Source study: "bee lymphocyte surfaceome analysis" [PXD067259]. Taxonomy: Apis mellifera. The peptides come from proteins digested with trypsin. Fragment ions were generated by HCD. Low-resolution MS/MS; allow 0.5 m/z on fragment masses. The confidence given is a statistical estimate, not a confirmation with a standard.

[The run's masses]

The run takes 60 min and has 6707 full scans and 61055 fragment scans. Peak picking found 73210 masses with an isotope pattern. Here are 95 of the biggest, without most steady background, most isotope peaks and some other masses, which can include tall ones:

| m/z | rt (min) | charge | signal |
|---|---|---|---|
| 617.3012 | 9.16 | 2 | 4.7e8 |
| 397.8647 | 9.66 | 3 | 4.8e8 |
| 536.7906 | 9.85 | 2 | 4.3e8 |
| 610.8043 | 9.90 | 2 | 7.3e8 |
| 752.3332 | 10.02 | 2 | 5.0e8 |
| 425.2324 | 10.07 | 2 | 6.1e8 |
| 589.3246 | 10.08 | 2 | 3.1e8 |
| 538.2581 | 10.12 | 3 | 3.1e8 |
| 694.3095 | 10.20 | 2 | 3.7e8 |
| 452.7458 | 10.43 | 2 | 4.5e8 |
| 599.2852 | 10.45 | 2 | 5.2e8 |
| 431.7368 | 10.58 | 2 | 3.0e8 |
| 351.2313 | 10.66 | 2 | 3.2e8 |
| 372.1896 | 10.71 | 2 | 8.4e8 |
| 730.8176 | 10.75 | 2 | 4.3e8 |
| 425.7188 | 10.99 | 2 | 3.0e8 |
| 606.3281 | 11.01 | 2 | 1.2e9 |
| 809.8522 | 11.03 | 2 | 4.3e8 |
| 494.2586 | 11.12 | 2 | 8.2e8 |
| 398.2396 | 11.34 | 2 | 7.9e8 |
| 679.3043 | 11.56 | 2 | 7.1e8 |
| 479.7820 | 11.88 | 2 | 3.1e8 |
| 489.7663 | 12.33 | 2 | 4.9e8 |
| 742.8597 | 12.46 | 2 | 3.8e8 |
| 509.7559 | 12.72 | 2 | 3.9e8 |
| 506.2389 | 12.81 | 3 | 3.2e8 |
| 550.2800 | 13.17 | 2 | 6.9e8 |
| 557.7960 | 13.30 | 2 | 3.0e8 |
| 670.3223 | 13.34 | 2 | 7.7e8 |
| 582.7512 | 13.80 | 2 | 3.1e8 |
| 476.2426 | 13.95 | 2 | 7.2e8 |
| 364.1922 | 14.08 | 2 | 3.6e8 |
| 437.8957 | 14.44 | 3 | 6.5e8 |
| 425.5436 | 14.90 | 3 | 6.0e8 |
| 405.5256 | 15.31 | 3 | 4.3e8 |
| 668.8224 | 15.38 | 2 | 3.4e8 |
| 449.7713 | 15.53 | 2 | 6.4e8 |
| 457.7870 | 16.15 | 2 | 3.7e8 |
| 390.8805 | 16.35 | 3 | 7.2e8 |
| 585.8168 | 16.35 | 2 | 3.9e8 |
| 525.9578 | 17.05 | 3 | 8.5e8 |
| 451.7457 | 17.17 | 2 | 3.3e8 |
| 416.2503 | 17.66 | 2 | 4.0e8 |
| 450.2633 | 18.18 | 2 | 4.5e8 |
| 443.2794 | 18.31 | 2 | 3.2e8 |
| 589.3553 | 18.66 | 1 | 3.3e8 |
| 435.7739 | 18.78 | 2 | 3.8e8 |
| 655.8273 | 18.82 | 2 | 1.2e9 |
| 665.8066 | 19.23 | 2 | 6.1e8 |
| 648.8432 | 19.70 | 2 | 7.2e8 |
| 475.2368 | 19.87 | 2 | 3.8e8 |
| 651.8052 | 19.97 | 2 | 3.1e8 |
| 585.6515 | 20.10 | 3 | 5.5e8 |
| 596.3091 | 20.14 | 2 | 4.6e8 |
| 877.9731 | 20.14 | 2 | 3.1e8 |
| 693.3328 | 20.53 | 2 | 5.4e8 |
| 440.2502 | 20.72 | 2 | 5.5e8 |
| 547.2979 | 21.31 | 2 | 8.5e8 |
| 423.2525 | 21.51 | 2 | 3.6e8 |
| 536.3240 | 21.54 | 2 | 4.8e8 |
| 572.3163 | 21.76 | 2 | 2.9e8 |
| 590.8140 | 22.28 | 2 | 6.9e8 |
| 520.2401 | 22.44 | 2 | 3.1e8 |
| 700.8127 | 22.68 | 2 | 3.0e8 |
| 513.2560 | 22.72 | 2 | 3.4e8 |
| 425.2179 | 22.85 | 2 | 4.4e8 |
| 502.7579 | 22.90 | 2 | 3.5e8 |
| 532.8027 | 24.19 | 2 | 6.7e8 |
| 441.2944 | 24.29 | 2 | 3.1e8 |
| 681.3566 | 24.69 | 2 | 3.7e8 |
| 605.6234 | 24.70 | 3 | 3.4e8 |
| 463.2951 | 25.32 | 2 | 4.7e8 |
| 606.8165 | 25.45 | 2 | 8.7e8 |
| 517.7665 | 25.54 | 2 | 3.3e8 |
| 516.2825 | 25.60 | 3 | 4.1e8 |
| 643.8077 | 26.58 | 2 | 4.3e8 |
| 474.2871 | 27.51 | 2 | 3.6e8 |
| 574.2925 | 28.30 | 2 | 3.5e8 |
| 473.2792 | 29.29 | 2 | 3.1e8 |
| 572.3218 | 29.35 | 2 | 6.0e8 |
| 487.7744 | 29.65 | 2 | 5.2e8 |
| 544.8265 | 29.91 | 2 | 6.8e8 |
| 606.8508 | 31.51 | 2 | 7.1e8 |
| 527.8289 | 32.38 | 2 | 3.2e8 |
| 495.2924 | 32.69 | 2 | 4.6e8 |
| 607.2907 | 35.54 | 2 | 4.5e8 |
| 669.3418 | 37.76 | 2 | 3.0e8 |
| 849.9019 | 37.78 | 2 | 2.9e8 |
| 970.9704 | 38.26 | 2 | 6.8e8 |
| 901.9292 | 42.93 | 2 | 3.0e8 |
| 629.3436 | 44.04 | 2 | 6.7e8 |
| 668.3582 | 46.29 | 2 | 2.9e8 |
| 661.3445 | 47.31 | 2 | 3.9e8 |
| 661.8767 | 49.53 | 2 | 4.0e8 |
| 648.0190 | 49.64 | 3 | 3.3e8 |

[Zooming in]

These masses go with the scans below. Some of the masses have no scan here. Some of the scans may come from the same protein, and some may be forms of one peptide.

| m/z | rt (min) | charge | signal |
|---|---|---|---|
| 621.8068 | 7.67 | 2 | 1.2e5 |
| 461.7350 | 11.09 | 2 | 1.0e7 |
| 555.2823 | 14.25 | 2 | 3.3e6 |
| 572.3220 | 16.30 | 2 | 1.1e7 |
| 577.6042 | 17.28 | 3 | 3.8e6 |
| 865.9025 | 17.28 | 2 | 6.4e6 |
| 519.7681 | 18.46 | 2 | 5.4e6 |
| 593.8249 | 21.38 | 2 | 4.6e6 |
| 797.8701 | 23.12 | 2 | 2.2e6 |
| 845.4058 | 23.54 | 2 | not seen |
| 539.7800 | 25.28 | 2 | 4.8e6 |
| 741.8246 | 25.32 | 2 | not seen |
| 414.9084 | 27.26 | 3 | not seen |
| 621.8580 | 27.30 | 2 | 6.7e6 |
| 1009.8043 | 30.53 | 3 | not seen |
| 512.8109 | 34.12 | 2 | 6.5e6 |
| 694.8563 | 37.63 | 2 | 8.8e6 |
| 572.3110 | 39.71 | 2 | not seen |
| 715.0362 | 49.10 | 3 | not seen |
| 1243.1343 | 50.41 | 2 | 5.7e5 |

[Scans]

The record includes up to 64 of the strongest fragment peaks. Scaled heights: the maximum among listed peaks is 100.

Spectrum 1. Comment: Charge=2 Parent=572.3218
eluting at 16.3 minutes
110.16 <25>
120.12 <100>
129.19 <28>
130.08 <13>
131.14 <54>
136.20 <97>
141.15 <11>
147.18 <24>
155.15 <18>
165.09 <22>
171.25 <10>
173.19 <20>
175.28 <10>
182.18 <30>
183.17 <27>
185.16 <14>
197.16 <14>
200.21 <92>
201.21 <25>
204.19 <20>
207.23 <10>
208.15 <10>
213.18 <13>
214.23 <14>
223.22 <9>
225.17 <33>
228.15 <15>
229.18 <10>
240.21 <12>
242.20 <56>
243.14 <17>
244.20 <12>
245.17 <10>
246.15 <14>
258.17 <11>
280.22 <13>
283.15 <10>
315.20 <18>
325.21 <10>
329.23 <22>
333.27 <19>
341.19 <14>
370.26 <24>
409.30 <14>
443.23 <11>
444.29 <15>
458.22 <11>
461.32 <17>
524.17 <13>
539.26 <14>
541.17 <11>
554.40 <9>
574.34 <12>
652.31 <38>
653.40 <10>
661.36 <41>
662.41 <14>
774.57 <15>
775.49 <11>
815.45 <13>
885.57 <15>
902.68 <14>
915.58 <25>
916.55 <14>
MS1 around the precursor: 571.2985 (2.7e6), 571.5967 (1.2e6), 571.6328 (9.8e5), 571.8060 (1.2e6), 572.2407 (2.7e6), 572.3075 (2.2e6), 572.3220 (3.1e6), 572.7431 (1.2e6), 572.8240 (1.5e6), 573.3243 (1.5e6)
Fragment matches: y1 +K 147.18; y2 +G 204.19; y3 +E 333.27; y4 +Q 461.32; y5 +L 574.34; y6 +S 661.36; y7 +I 774.57; y8 +Q 902.68; b2 +LQ 242.20; b3 +Q 370.26; y1-18 129.19; y3-18 315.20; y4-18 443.23; y4-17 444.29; y8-17 885.57; b2-17 225.17; a2 214.23; y6 iso1 662.41
Candidate peptides:
1. LQQISLQEGK (confidence 99%)

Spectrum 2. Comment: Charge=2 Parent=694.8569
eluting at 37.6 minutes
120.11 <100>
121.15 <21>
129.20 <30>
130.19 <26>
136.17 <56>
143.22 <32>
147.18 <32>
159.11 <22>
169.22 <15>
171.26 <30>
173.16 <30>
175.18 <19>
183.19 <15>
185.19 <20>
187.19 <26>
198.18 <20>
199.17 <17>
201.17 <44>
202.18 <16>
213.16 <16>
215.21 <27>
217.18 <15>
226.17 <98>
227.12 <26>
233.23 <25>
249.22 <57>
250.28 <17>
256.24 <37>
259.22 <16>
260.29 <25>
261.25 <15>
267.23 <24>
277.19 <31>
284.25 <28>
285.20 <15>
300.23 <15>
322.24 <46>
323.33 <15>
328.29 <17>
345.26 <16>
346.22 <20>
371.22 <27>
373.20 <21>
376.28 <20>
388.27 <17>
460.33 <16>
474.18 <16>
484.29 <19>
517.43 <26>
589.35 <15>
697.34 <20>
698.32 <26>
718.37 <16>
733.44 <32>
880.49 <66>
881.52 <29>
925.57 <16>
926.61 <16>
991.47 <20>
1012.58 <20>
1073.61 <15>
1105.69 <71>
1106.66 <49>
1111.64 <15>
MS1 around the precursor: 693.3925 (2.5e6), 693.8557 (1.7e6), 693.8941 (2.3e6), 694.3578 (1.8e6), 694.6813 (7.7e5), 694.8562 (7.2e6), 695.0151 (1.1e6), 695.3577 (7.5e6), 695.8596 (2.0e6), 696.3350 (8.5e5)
Fragment matches: y1 +K 147.18; y2 +L 260.29; y3 +Q 388.27; y4 +E 517.43; y6 +SE 733.44; y7 +F 880.49; y9 +PQ 1105.69; b2 +(ac)-AG 171.26; b3 +L 284.25; y1-18 129.20; b10-18 1111.64; a2 143.22; a3 256.24; F immonium 120.11; y7 iso1 881.52; y9 iso1 1106.66
Candidate peptides:
1. (ac)-AGLPQFSEEQLK (confidence 95%)

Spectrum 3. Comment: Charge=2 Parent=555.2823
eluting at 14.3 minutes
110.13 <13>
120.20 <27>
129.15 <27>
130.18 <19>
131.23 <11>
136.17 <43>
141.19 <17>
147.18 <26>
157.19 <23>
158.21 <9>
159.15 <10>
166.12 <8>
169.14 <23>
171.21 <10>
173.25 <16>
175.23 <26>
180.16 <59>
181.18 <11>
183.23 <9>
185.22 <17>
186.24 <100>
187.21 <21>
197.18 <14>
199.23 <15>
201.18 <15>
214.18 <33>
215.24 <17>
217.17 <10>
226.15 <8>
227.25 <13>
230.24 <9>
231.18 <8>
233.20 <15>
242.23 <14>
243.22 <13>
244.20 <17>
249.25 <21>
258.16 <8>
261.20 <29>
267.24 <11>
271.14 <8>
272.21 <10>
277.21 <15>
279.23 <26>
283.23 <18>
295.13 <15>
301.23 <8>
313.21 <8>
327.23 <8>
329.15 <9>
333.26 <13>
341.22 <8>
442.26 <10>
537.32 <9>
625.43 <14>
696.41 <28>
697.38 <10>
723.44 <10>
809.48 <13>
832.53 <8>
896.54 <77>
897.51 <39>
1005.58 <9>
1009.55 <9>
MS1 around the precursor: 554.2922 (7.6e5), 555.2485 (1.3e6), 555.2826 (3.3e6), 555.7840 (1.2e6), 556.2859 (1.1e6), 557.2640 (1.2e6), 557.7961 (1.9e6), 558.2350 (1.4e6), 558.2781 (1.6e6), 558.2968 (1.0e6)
Fragment matches: y1 +R 175.23; y3 +GT 333.26; y5 +YE 625.43; y5^2 313.21; y6 +A 696.41; y7 +L 809.48; y8 +S 896.54; b2 +NV 214.18; b3 +S 301.23; y1-18 157.19; b2-17 197.18; b3-18 283.23; a2 186.24; Y immonium 136.17; y6 iso1 697.38; y8 iso1 897.51
Candidate peptides:
1. NVSLAYEGTR (confidence 99%)

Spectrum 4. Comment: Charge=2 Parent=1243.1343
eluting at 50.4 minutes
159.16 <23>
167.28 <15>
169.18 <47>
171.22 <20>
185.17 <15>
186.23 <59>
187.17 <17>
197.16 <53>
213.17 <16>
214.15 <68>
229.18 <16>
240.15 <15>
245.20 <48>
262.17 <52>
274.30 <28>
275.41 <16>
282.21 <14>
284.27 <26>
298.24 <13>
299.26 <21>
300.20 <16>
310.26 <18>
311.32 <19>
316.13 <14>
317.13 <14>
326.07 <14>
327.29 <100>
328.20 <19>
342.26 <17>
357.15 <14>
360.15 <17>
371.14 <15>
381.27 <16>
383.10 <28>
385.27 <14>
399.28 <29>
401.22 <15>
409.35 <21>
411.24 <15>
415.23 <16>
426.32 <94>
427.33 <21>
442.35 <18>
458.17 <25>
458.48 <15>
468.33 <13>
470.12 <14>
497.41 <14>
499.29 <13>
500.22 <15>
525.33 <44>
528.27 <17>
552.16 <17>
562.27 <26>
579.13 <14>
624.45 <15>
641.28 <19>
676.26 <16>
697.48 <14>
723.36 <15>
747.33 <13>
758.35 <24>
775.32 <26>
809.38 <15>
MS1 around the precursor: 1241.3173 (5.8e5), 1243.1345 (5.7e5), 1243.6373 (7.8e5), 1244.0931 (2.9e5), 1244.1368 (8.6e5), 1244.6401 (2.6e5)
Fragment matches: none
Candidate peptides: unidentified

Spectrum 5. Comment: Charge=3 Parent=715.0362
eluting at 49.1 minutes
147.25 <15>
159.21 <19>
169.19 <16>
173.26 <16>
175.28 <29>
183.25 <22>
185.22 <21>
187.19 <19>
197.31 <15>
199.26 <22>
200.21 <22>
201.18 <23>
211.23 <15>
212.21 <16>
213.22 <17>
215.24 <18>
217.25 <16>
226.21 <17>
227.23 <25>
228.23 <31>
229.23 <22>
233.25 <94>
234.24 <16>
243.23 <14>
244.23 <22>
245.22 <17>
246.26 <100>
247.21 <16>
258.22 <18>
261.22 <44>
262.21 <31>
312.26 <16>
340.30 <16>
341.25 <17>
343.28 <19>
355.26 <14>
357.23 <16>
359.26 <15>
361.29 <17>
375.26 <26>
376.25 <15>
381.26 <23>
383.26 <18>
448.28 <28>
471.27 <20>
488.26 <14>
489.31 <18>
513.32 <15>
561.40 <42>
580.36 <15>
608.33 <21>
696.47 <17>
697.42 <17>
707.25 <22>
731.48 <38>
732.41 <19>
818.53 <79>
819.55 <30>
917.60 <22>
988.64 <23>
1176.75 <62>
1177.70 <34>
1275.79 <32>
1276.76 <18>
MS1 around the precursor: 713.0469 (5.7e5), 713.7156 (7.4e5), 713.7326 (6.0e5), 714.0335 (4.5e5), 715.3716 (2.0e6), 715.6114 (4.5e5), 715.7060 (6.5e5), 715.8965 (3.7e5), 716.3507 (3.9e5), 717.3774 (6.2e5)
Fragment matches: y1 +R 175.28; y2 +A 246.26; y3 +D 361.29; y4 +S 448.28; y5 +I 561.40; y8 +SGL 818.53; y9 +V 917.60; y10 +A 988.64; y12 +GM 1176.75; y13 +V 1275.79; b2 +IF 261.22; b3 +N 375.26; b4 +I 488.26; y2-18 228.23; y3-18 343.28; b2-18 243.23; b3-18 357.23; a2 233.25; y14^2 or b13^2 707.25; y7 or b6 731.48; y8 iso1 819.55; y12 iso1 1177.70; y13 iso1 1276.76
Candidate peptides:
1. IFNIDQHVGMAVSGLISDAR (confidence 99%)

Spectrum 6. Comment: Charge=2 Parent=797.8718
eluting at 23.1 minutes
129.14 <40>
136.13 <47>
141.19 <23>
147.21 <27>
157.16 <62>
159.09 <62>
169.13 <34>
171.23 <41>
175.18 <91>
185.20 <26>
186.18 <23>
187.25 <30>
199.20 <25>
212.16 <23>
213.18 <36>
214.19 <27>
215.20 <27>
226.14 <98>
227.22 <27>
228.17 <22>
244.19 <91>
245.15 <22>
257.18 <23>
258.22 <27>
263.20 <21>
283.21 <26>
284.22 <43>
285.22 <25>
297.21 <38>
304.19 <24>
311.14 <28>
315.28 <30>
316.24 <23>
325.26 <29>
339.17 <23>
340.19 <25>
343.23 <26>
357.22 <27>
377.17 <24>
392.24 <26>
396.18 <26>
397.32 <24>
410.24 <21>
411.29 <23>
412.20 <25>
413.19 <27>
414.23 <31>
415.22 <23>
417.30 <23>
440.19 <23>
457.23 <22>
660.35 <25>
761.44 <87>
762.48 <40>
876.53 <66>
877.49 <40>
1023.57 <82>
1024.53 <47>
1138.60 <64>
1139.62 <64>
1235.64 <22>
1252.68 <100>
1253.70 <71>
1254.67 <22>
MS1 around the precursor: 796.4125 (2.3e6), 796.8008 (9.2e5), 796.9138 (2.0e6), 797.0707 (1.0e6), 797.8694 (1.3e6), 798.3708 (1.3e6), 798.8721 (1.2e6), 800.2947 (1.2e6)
Fragment matches: y1 +R 175.18; y2 +E 304.19; y3 +I 417.30; y5 +NE 660.35; y6 +T 761.44; y7 +D 876.53; y8 +F 1023.57; y9 +D 1138.60; y10 +N 1252.68; b2 +VG 157.16; b3 +S 244.19; b4 +V 343.23; b5 +N 457.23; b3-18 226.14; b4-18 325.26; b5-17 440.19; a2 129.14; a4 315.28; y6 iso1 762.48; y7 iso1 877.49; y8 iso1 1024.53; y10 iso1 1253.70
Candidate peptides:
1. VGSVNDFDTNEIER (confidence 99%)

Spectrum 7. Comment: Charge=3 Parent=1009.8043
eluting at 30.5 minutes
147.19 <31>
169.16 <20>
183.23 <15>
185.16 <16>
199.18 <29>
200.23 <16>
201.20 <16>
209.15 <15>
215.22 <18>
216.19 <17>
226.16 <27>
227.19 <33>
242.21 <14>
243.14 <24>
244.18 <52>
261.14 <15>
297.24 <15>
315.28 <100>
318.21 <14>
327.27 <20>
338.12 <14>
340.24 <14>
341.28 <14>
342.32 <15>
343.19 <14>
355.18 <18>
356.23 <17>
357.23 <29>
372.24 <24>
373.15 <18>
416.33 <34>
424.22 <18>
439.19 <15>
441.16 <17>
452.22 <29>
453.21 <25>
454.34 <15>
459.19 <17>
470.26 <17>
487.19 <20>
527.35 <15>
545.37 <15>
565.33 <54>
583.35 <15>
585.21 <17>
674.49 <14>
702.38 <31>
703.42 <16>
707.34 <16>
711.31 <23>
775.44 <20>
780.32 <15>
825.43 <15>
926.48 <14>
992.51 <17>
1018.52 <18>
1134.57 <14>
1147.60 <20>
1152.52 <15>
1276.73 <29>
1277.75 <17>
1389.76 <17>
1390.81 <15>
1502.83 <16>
Fragment matches: y1 +K 147.19; y3 +PA 315.28; y4 +T 416.33; y5 +E 545.37; y6 +E 674.49; y7 +T 775.44; y9 +NE 1018.52; y10 +E 1147.60; y11 +E 1276.73; y12 +L 1389.76; y13 +I 1502.83; b2 +EP 227.19; b4 +EN 470.26; b5 +L 583.35; b6 +Q 711.31; b7 +N 825.43; b8 +T 926.48; y3-18 297.24; y5-18 527.35; b2-18 209.15; b4-18 452.22; b5-18 565.33; b10-17 1152.52; a2 199.18; b3-18 or y6^2 338.12; y11 iso1 1277.75; y12 iso1 1390.81
Candidate peptides:
1. EPENLQNTNENEIILEENETEETPAK (confidence 99%)

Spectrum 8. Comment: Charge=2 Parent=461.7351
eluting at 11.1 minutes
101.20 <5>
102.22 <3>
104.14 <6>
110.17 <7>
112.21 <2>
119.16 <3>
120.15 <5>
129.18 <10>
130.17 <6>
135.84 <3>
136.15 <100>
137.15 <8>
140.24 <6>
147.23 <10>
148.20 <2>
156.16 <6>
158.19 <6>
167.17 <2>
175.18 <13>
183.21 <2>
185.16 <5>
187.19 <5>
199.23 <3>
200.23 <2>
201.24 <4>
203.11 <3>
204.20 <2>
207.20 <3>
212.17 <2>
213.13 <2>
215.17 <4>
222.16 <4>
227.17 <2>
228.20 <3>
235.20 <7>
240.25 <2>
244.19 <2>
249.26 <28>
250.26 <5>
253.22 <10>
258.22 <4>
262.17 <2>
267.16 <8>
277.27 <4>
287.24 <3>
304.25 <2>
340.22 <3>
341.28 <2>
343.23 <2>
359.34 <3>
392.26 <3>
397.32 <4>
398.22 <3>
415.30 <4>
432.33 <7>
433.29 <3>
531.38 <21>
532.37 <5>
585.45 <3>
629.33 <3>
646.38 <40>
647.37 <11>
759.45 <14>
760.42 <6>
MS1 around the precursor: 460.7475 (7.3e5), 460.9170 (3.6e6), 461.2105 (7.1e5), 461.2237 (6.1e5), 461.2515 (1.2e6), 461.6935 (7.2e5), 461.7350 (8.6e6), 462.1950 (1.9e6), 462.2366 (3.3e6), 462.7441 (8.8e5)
Fragment matches: y1 +R 175.18; y2 +E 304.25; y3 +Q 432.33; y4 +V 531.38; y5 +D 646.38; y6 +L 759.45; b2 +YL 277.27; b3 +D 392.26; y1-17 158.19; y3-17 415.30; y5-17 629.33; a2 249.26; y3 iso1 433.29; y4 iso1 532.37; y5 iso1 647.37; y6 iso1 760.42
Candidate peptides:
1. YLDVQER (confidence 99%)

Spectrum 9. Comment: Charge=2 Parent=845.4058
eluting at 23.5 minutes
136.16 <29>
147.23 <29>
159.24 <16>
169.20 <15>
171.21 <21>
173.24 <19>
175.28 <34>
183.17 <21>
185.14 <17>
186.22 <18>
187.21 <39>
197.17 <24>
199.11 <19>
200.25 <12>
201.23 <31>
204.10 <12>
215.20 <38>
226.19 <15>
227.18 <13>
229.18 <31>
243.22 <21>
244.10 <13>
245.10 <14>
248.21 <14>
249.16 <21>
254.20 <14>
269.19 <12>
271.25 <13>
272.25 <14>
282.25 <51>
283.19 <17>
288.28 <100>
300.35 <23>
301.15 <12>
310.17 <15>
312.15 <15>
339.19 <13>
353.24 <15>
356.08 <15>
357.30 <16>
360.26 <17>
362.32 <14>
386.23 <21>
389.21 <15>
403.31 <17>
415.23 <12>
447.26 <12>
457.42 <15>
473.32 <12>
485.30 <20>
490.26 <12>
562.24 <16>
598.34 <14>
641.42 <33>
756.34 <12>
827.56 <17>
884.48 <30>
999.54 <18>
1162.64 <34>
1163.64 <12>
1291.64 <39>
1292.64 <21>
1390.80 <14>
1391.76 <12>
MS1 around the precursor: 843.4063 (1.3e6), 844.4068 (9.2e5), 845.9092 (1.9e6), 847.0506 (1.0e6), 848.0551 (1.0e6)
Fragment matches: y1 +R 175.28; y2 +L 288.28; y3 +D 403.31; y5 +TH 641.42; y6 +D 756.34; y7 +Q 884.48; y8 +D 999.54; y9 +Y 1162.64; y10 +E 1291.64; y11 +V 1390.80; b2 +LS 201.23; b3 +V 300.35; y2-17 271.25; b2-18 183.17; b3-18 282.25; a2 173.24; a3 272.25; Y immonium 136.16; y9 iso1 1163.64; y10 iso1 1292.64; y11 iso1 1391.76
Candidate peptides:
1. LSVVEYDQDTHDLR (confidence 99%)

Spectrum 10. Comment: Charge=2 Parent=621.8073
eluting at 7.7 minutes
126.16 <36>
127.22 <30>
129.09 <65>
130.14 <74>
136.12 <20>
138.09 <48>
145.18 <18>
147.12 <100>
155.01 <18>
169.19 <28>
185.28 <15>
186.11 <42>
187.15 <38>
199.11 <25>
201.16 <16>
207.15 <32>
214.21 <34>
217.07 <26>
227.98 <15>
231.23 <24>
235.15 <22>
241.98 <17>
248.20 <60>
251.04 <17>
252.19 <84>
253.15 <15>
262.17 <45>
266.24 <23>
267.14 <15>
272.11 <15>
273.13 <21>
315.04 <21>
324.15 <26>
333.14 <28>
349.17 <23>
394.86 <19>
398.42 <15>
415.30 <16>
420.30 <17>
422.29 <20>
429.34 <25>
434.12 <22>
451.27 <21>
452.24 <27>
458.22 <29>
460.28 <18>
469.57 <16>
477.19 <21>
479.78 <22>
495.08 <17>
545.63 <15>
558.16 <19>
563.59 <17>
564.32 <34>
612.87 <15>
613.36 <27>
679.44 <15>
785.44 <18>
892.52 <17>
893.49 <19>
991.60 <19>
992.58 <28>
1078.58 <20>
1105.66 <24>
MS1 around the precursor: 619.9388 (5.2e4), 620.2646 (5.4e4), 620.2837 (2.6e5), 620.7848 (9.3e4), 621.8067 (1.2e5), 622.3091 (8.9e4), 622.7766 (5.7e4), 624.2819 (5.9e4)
Fragment matches: y1 +K 147.12; y2 +D 262.17; y3 +S 349.17; y4 +Q 477.19; y5 +S 564.32; y8 +TNL 892.52; y9 +V 991.60; y10 +N 1105.66; b2 +HN 252.19; b4 +VT 452.24; b6 +NL 679.44; y1-18 129.09; y1-17 130.14; y4-17 460.28; b2-17 235.15; b3-18 333.14; b10-18 1078.58; precursor-18^2 612.87
Candidate peptides:
1. HNVTNLSQSDK (confidence 99%)

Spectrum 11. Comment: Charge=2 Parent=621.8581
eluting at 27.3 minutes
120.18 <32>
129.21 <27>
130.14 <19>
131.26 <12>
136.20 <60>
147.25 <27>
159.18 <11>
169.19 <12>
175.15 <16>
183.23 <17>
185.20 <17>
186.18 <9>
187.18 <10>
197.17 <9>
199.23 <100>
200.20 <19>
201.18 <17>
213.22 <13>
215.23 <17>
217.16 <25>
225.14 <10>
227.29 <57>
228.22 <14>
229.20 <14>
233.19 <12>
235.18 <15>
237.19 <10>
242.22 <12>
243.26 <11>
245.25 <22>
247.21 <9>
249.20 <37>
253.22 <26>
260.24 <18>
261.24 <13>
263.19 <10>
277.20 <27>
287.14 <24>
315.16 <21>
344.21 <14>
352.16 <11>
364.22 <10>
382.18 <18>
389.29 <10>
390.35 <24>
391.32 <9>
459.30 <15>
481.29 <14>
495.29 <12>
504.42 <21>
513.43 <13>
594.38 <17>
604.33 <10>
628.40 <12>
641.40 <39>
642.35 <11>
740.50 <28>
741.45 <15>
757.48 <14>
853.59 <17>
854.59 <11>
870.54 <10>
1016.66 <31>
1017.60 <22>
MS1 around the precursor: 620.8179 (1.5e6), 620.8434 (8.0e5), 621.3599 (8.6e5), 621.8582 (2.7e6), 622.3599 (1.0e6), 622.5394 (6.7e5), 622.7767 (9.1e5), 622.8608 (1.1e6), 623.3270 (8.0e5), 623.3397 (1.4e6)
Fragment matches: y1 +K 147.25; y2 +L 260.24; y3 +E 389.29; y4 +D 504.42; y5 +H 641.40; y6 +V 740.50; y7 +L 853.59; y8 +Y 1016.66; b2 +II 227.29; b3 +Y 390.35; y1-18 129.21; a2 199.23; Y immonium 136.20; y5 iso1 642.35; y6 iso1 741.45; y8 iso1 1017.60
Candidate peptides:
1. IIYLVHDELK (confidence 99%)

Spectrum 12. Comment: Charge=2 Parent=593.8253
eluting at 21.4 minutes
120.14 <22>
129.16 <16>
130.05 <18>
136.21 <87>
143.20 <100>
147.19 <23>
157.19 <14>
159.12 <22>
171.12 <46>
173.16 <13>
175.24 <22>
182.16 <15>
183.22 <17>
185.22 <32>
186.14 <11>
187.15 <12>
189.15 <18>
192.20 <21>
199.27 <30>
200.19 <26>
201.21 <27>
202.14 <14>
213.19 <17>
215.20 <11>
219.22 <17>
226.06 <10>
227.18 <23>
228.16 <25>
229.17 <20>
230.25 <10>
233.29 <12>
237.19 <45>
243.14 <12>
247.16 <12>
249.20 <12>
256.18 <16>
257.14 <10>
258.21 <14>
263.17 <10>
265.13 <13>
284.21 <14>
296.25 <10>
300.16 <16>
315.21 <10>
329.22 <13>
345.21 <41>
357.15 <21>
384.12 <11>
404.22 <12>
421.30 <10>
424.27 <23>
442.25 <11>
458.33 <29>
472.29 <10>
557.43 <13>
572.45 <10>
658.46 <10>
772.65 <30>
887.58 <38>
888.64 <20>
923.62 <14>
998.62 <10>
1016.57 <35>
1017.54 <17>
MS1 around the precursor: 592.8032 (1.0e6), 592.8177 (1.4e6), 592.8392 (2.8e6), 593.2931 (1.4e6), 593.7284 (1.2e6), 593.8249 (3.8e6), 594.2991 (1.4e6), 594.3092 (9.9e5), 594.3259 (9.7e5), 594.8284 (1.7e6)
Fragment matches: y1 +R 175.24; y3 +GL 345.21; y4 +I 458.33; y5 +V 557.43; y6 +T 658.46; y8 +GG 772.65; y9 +N(deam) 887.58; y10 +E 1016.57; b2 +AV 171.12; b3 +E 300.16; b5 +N(deam)G 472.29; y1-18 157.19; a2 143.20; y9 iso1 888.64; y10 iso1 1017.54
Candidate peptides:
1. AVEN(deam)GGTVIGLR (confidence 99%)

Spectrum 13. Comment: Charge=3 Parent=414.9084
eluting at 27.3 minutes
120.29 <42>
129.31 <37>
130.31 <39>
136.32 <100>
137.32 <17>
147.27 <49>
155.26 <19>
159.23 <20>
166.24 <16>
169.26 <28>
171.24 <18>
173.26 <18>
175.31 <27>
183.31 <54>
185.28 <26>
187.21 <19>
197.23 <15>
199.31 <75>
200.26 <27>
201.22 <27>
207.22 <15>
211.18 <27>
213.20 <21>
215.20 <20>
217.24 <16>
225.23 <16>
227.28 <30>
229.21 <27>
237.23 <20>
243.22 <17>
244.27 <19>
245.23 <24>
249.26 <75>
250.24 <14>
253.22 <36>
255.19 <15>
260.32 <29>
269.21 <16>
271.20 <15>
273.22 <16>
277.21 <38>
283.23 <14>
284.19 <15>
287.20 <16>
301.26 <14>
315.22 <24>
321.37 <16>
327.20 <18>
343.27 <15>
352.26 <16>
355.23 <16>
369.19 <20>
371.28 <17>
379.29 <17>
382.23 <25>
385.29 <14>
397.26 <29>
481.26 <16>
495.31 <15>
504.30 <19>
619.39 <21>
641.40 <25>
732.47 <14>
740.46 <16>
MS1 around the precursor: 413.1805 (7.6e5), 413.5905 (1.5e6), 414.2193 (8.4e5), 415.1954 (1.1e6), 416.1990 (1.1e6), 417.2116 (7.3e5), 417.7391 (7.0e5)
Same neutral mass as scan 11, at another charge and at about the same time. Shared peaks include scan 11's b2, y1, y2, y4, y5 and y6.
Fragment matches: y1 +K 147.27; y2 +L 260.32; y4 +DE 504.30; y5 +H 641.40; y5^2 321.37; y6 +V 740.46; b2 +II 227.28; y1-18 129.31; a2 199.31; Y immonium 136.32
Candidate peptides:
1. IIYLVHDELK (confidence 90%)

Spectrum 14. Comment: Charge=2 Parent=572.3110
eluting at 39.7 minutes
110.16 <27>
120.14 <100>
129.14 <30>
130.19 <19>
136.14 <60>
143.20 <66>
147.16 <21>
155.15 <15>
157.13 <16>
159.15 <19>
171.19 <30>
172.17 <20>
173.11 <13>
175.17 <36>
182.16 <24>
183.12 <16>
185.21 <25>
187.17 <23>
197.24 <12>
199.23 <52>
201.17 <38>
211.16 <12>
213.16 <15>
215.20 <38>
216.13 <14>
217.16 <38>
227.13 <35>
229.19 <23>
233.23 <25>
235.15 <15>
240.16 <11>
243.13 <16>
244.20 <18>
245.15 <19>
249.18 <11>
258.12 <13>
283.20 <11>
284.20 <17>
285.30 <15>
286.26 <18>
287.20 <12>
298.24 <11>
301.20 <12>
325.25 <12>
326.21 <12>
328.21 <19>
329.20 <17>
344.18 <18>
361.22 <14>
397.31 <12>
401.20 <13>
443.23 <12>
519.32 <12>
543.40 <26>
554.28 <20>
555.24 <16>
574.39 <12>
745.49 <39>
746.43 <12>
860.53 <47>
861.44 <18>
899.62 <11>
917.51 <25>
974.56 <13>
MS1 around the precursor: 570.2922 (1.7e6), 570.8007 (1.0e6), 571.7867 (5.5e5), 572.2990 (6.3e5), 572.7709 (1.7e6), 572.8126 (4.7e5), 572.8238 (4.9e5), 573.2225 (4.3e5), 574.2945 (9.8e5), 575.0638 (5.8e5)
Fragment matches: y1 +R 175.17; y2 +W 361.22; y6 745.49; y7 +D 860.53; b2 +GI 171.19; b3 +I 284.20; y1-18 157.13; y3-17 443.23; a2 143.20; W immonium 159.15; y6 iso1 746.43; y7 iso1 861.44
Candidate peptides:
1. GIIDGDLVWR (confidence 90%)

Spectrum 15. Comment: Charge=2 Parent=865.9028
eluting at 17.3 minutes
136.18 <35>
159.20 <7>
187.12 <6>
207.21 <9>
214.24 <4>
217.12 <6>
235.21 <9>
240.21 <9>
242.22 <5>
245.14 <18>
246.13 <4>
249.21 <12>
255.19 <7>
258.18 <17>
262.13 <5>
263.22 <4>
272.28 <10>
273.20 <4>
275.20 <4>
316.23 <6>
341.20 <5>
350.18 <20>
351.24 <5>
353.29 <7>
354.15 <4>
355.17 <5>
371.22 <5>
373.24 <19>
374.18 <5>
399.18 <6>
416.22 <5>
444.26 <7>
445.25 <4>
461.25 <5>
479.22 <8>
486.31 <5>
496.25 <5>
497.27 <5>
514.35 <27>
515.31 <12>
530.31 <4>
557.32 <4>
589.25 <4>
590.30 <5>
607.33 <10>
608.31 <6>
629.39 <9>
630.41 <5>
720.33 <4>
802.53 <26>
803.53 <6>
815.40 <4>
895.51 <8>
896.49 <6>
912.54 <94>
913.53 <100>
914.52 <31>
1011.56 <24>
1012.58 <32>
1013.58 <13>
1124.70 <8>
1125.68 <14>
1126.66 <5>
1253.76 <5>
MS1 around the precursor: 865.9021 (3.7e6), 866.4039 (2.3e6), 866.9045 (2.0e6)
Fragment matches: y2 +PR 272.28; y4 +NQ 514.35; y5 +D 629.39; y7 +GE 815.40; y8 +P 912.54; y9 +V 1011.56; y10 +I 1124.70; b2 +YA 235.21; b3 +D 350.18; b4 +E 479.22; b5 +Q 607.33; b6 +I 720.33; y2-17 255.19; y4-18 496.25; y8-17 895.51; b2-18 217.12; b4-18 461.25; b5-18 589.25; b5-17 590.30; b7-17 802.53; a2 207.21; b3 iso1 351.24; y4 iso1 515.31; b7-17 iso1 803.53
Candidate peptides:
1. YADEQIVPGEDNQPR (confidence 99%)

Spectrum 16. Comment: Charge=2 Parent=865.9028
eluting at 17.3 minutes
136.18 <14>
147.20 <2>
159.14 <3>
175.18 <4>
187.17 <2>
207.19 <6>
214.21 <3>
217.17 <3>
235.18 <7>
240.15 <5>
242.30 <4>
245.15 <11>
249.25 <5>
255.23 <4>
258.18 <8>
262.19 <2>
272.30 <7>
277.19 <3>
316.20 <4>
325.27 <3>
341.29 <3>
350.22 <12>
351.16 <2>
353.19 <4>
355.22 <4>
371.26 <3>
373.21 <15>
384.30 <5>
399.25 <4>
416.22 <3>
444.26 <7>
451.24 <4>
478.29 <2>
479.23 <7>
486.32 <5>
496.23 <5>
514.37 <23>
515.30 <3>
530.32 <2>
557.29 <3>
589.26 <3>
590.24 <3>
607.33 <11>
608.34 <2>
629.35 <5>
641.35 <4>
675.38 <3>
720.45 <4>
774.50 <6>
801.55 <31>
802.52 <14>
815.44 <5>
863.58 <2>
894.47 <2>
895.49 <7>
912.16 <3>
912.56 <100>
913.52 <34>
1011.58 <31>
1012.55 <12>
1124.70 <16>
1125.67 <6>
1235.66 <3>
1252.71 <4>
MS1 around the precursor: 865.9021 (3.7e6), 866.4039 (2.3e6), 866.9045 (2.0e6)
Same precursor as scan 15 and at about the same time. The peaks in common include scan 15's b6, y2, y4, y5, y7, y8, y9 and y10.
Fragment matches: y1 +R 175.18; y2 +P 272.30; y4 +NQ 514.37; y5 +D 629.35; y7 +GE 815.44; y8 +P 912.56; y9 +V 1011.58; y10 +I 1124.70; y11 +Q 1252.71; b2 +YA 235.18; b3 +D 350.22; b4 +E 479.23; b5 +Q 607.33; b6 +I 720.45; y2-17 255.23; y8-18 894.47; y8-17 895.49; y11-17 1235.66; b2-18 217.17; b5-18 589.26; b7-18 801.55; a2 207.19; a4 451.24; b3 iso1 351.16; y4 iso1 515.30; b5 iso1 608.34; b7-18 iso1 802.52; y8 iso1 913.52; y9 iso1 1012.55; y10 iso1 1125.67
Candidate peptides:
1. YADEQIVPGEDNQPR (confidence 99%)

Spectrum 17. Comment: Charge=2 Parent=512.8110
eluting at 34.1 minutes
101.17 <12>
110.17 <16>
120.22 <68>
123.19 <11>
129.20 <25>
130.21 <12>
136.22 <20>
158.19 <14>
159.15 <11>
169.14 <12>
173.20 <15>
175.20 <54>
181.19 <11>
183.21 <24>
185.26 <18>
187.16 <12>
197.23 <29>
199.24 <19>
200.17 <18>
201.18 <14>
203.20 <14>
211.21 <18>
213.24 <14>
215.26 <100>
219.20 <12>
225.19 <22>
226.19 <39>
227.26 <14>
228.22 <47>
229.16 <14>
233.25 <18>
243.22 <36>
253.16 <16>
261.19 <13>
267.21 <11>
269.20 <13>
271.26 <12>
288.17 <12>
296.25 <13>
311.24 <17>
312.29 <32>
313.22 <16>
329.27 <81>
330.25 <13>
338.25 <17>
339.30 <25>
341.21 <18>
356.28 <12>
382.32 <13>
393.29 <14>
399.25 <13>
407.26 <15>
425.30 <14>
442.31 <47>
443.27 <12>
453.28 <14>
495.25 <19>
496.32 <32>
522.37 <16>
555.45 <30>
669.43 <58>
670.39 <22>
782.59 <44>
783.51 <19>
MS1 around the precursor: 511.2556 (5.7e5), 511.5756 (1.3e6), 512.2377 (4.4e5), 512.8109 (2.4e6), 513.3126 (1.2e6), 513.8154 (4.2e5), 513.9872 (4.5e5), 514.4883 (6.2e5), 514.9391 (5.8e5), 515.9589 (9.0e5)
Fragment matches: y1 +R 175.20; y3 +PG 329.27; y4 +I 442.31; y5 +I 555.45; y6 +N 669.43; y7 +L 782.59; b2 +EI 243.22; b3 +L 356.28; y1-17 158.19; y3-18 311.24; y4-17 425.30; b2-18 225.19; b3-18 338.25; b4-17 453.28; a2 215.26; y4 iso1 443.27; y6 iso1 670.39; y7 iso1 783.51
Candidate peptides:
1. EILNIIPGR (confidence 99%)

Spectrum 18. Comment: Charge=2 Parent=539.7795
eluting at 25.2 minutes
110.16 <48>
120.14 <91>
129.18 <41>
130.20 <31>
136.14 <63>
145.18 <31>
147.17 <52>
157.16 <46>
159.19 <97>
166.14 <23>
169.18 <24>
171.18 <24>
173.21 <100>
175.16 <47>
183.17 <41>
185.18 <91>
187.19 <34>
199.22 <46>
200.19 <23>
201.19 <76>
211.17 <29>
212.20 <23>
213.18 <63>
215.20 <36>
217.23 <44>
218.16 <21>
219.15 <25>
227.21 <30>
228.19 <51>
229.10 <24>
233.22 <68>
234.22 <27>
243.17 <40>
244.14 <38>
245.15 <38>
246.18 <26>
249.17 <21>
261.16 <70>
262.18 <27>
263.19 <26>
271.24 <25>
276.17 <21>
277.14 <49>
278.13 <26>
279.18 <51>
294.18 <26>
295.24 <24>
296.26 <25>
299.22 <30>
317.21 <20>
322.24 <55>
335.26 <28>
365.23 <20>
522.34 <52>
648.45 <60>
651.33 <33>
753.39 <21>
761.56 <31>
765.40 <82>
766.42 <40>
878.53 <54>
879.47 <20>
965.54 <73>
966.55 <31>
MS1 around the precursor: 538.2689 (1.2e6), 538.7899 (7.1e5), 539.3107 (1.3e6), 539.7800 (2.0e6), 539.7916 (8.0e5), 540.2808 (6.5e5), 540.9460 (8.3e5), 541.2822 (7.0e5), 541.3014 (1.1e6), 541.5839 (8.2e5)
Fragment matches: y1 +R 175.16; y2 +F 322.24; y4 +AE 522.34; y5 +E 651.33; y6 +N 765.40; y7 +L 878.53; y8 +S 965.54; b2 +IS 201.19; y1-18 157.16; y5-18^2 317.21; b2-18 183.17; b3-18 296.26; a2 173.21; F immonium 120.14; y6 iso1 766.42; y7 iso1 879.47; y8 iso1 966.55
Candidate peptides:
1. ISLNEAEFR (confidence 99%)

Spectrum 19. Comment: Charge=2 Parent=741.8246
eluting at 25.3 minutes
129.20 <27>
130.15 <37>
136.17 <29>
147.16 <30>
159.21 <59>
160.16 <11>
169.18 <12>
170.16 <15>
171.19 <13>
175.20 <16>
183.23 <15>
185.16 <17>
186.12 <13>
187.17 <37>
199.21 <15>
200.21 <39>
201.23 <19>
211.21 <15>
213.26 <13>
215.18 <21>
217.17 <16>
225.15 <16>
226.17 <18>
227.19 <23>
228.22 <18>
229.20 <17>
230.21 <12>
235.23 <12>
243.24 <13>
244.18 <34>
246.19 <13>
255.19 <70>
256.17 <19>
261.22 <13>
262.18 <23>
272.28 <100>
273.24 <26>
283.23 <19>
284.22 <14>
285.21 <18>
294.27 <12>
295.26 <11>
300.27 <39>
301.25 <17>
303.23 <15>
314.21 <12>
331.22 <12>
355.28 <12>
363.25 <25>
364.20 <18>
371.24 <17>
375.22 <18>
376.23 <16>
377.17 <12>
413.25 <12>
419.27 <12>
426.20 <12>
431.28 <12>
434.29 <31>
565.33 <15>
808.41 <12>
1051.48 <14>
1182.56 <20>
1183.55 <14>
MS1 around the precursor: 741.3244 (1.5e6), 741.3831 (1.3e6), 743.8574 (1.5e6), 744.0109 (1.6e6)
Fragment matches: y1 +K 147.16; y2 +D 262.18; y3 +T 363.25; y4 +A 434.29; y5 +M 565.33; y7 +DQ 808.41; y9 +NE 1051.48; y10 +M 1182.56; b2 +WL 300.27; b3 +M 431.28; y1-18 129.20; y1-17 130.15; y2-18 244.18; b3-18 413.25; a2 272.28; y10 iso1 1183.55
Candidate peptides:
1. WLMNEDQMATDK isolated at M+1 (confidence 99%)

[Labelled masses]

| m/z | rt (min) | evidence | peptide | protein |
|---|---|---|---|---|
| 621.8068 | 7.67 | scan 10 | HNVTNLSQSDK | Macoilin (A0A7M7IJ10) |
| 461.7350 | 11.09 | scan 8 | YLDVQER | Mitochondrial import inner membrane translocase subunit (A0A7M7GBH7) |
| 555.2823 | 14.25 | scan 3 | NVSLAYEGTR | Cleavage and polyadenylation specificity factor subunit 1 (A0A7M7R8E7) |
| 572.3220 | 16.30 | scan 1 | LQQISLQEGK | Mitochondrial import inner membrane translocase subunit (A0A7M7GBH7) |
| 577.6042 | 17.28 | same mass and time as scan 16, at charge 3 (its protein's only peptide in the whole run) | YADEQIVPGEDNQPR | Solute carrier family 35 member F6 (A0A7M7GXP3) (rests on one peptide) |
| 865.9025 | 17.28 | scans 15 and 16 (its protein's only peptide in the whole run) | YADEQIVPGEDNQPR | Solute carrier family 35 member F6 (A0A7M7GXP3) (rests on one peptide) |
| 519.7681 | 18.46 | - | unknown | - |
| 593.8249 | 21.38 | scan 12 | AVEN(deam)GGTVIGLR | Proteasome subunit alpha type (A0A7M7R359) |
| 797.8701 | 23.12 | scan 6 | VGSVNDFDTNEIER | Macoilin (A0A7M7IJ10) |
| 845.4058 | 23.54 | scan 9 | LSVVEYDQDTHDLR | Cleavage and polyadenylation specificity factor subunit 1 (A0A7M7R8E7) |
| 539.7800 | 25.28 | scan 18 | ISLNEAEFR | Transaldolase (A0A7M7GSI8) |
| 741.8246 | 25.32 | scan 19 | WLMNEDQMATDK isolated at M+1 | Transaldolase (A0A7M7GSI8) |
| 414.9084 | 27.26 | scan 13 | IIYLVHDELK | Proteasome subunit alpha type (A0A7M7R359) |
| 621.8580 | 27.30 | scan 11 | IIYLVHDELK | Proteasome subunit alpha type (A0A7M7R359) |
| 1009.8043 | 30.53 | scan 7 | EPENLQNTNENEIILEENETEETPAK | Cleavage and polyadenylation specificity factor subunit 1 (A0A7M7R8E7) |
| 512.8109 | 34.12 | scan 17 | EILNIIPGR | Transaldolase (A0A7M7GSI8) |
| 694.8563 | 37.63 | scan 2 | (ac)-AGLPQFSEEQLK | Mitochondrial import inner membrane translocase subunit (A0A7M7GBH7) |
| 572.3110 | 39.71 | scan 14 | GIIDGDLVWR | Cleavage and polyadenylation specificity factor subunit 1 (A0A7M7R8E7) |
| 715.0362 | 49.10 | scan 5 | IFNIDQHVGMAVSGLISDAR | Proteasome subunit alpha type (A0A7M7R359) |
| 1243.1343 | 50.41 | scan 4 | unknown | - |

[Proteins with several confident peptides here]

- Scans 1, 2 and 8: 3 peptides of Mitochondrial import inner membrane translocase subunit (726061, A0A7M7GBH7). These scans cover residues 2-13, 63-69 and 74-83 of its 91 residues.
- Scans 3, 7, 9 and 14: 4 peptides of Cleavage and polyadenylation specificity factor subunit 1 (LOC551997, A0A7M7R8E7). These scans cover residues 102-115, 402-427, 1076-1085 and 1369-1378 of its 1415 residues.
- Scans 5, 11, 12 and 13: 3 peptides of Proteasome subunit alpha type (408986, A0A7M7R359). These scans cover residues 30-41, 67-86 and 196-205 of its 254 residues.
- Scans 6 and 10: 2 peptides of Macoilin (LOC412398, A0A7M7IJ10). These scans cover residues 303-313 and 337-350 of its 721 residues.
- Scans 17, 18 and 19: 3 peptides of Transaldolase (LOC413867, A0A7M7GSI8). These scans cover residues 124-132 and 317-337 of its 362 residues.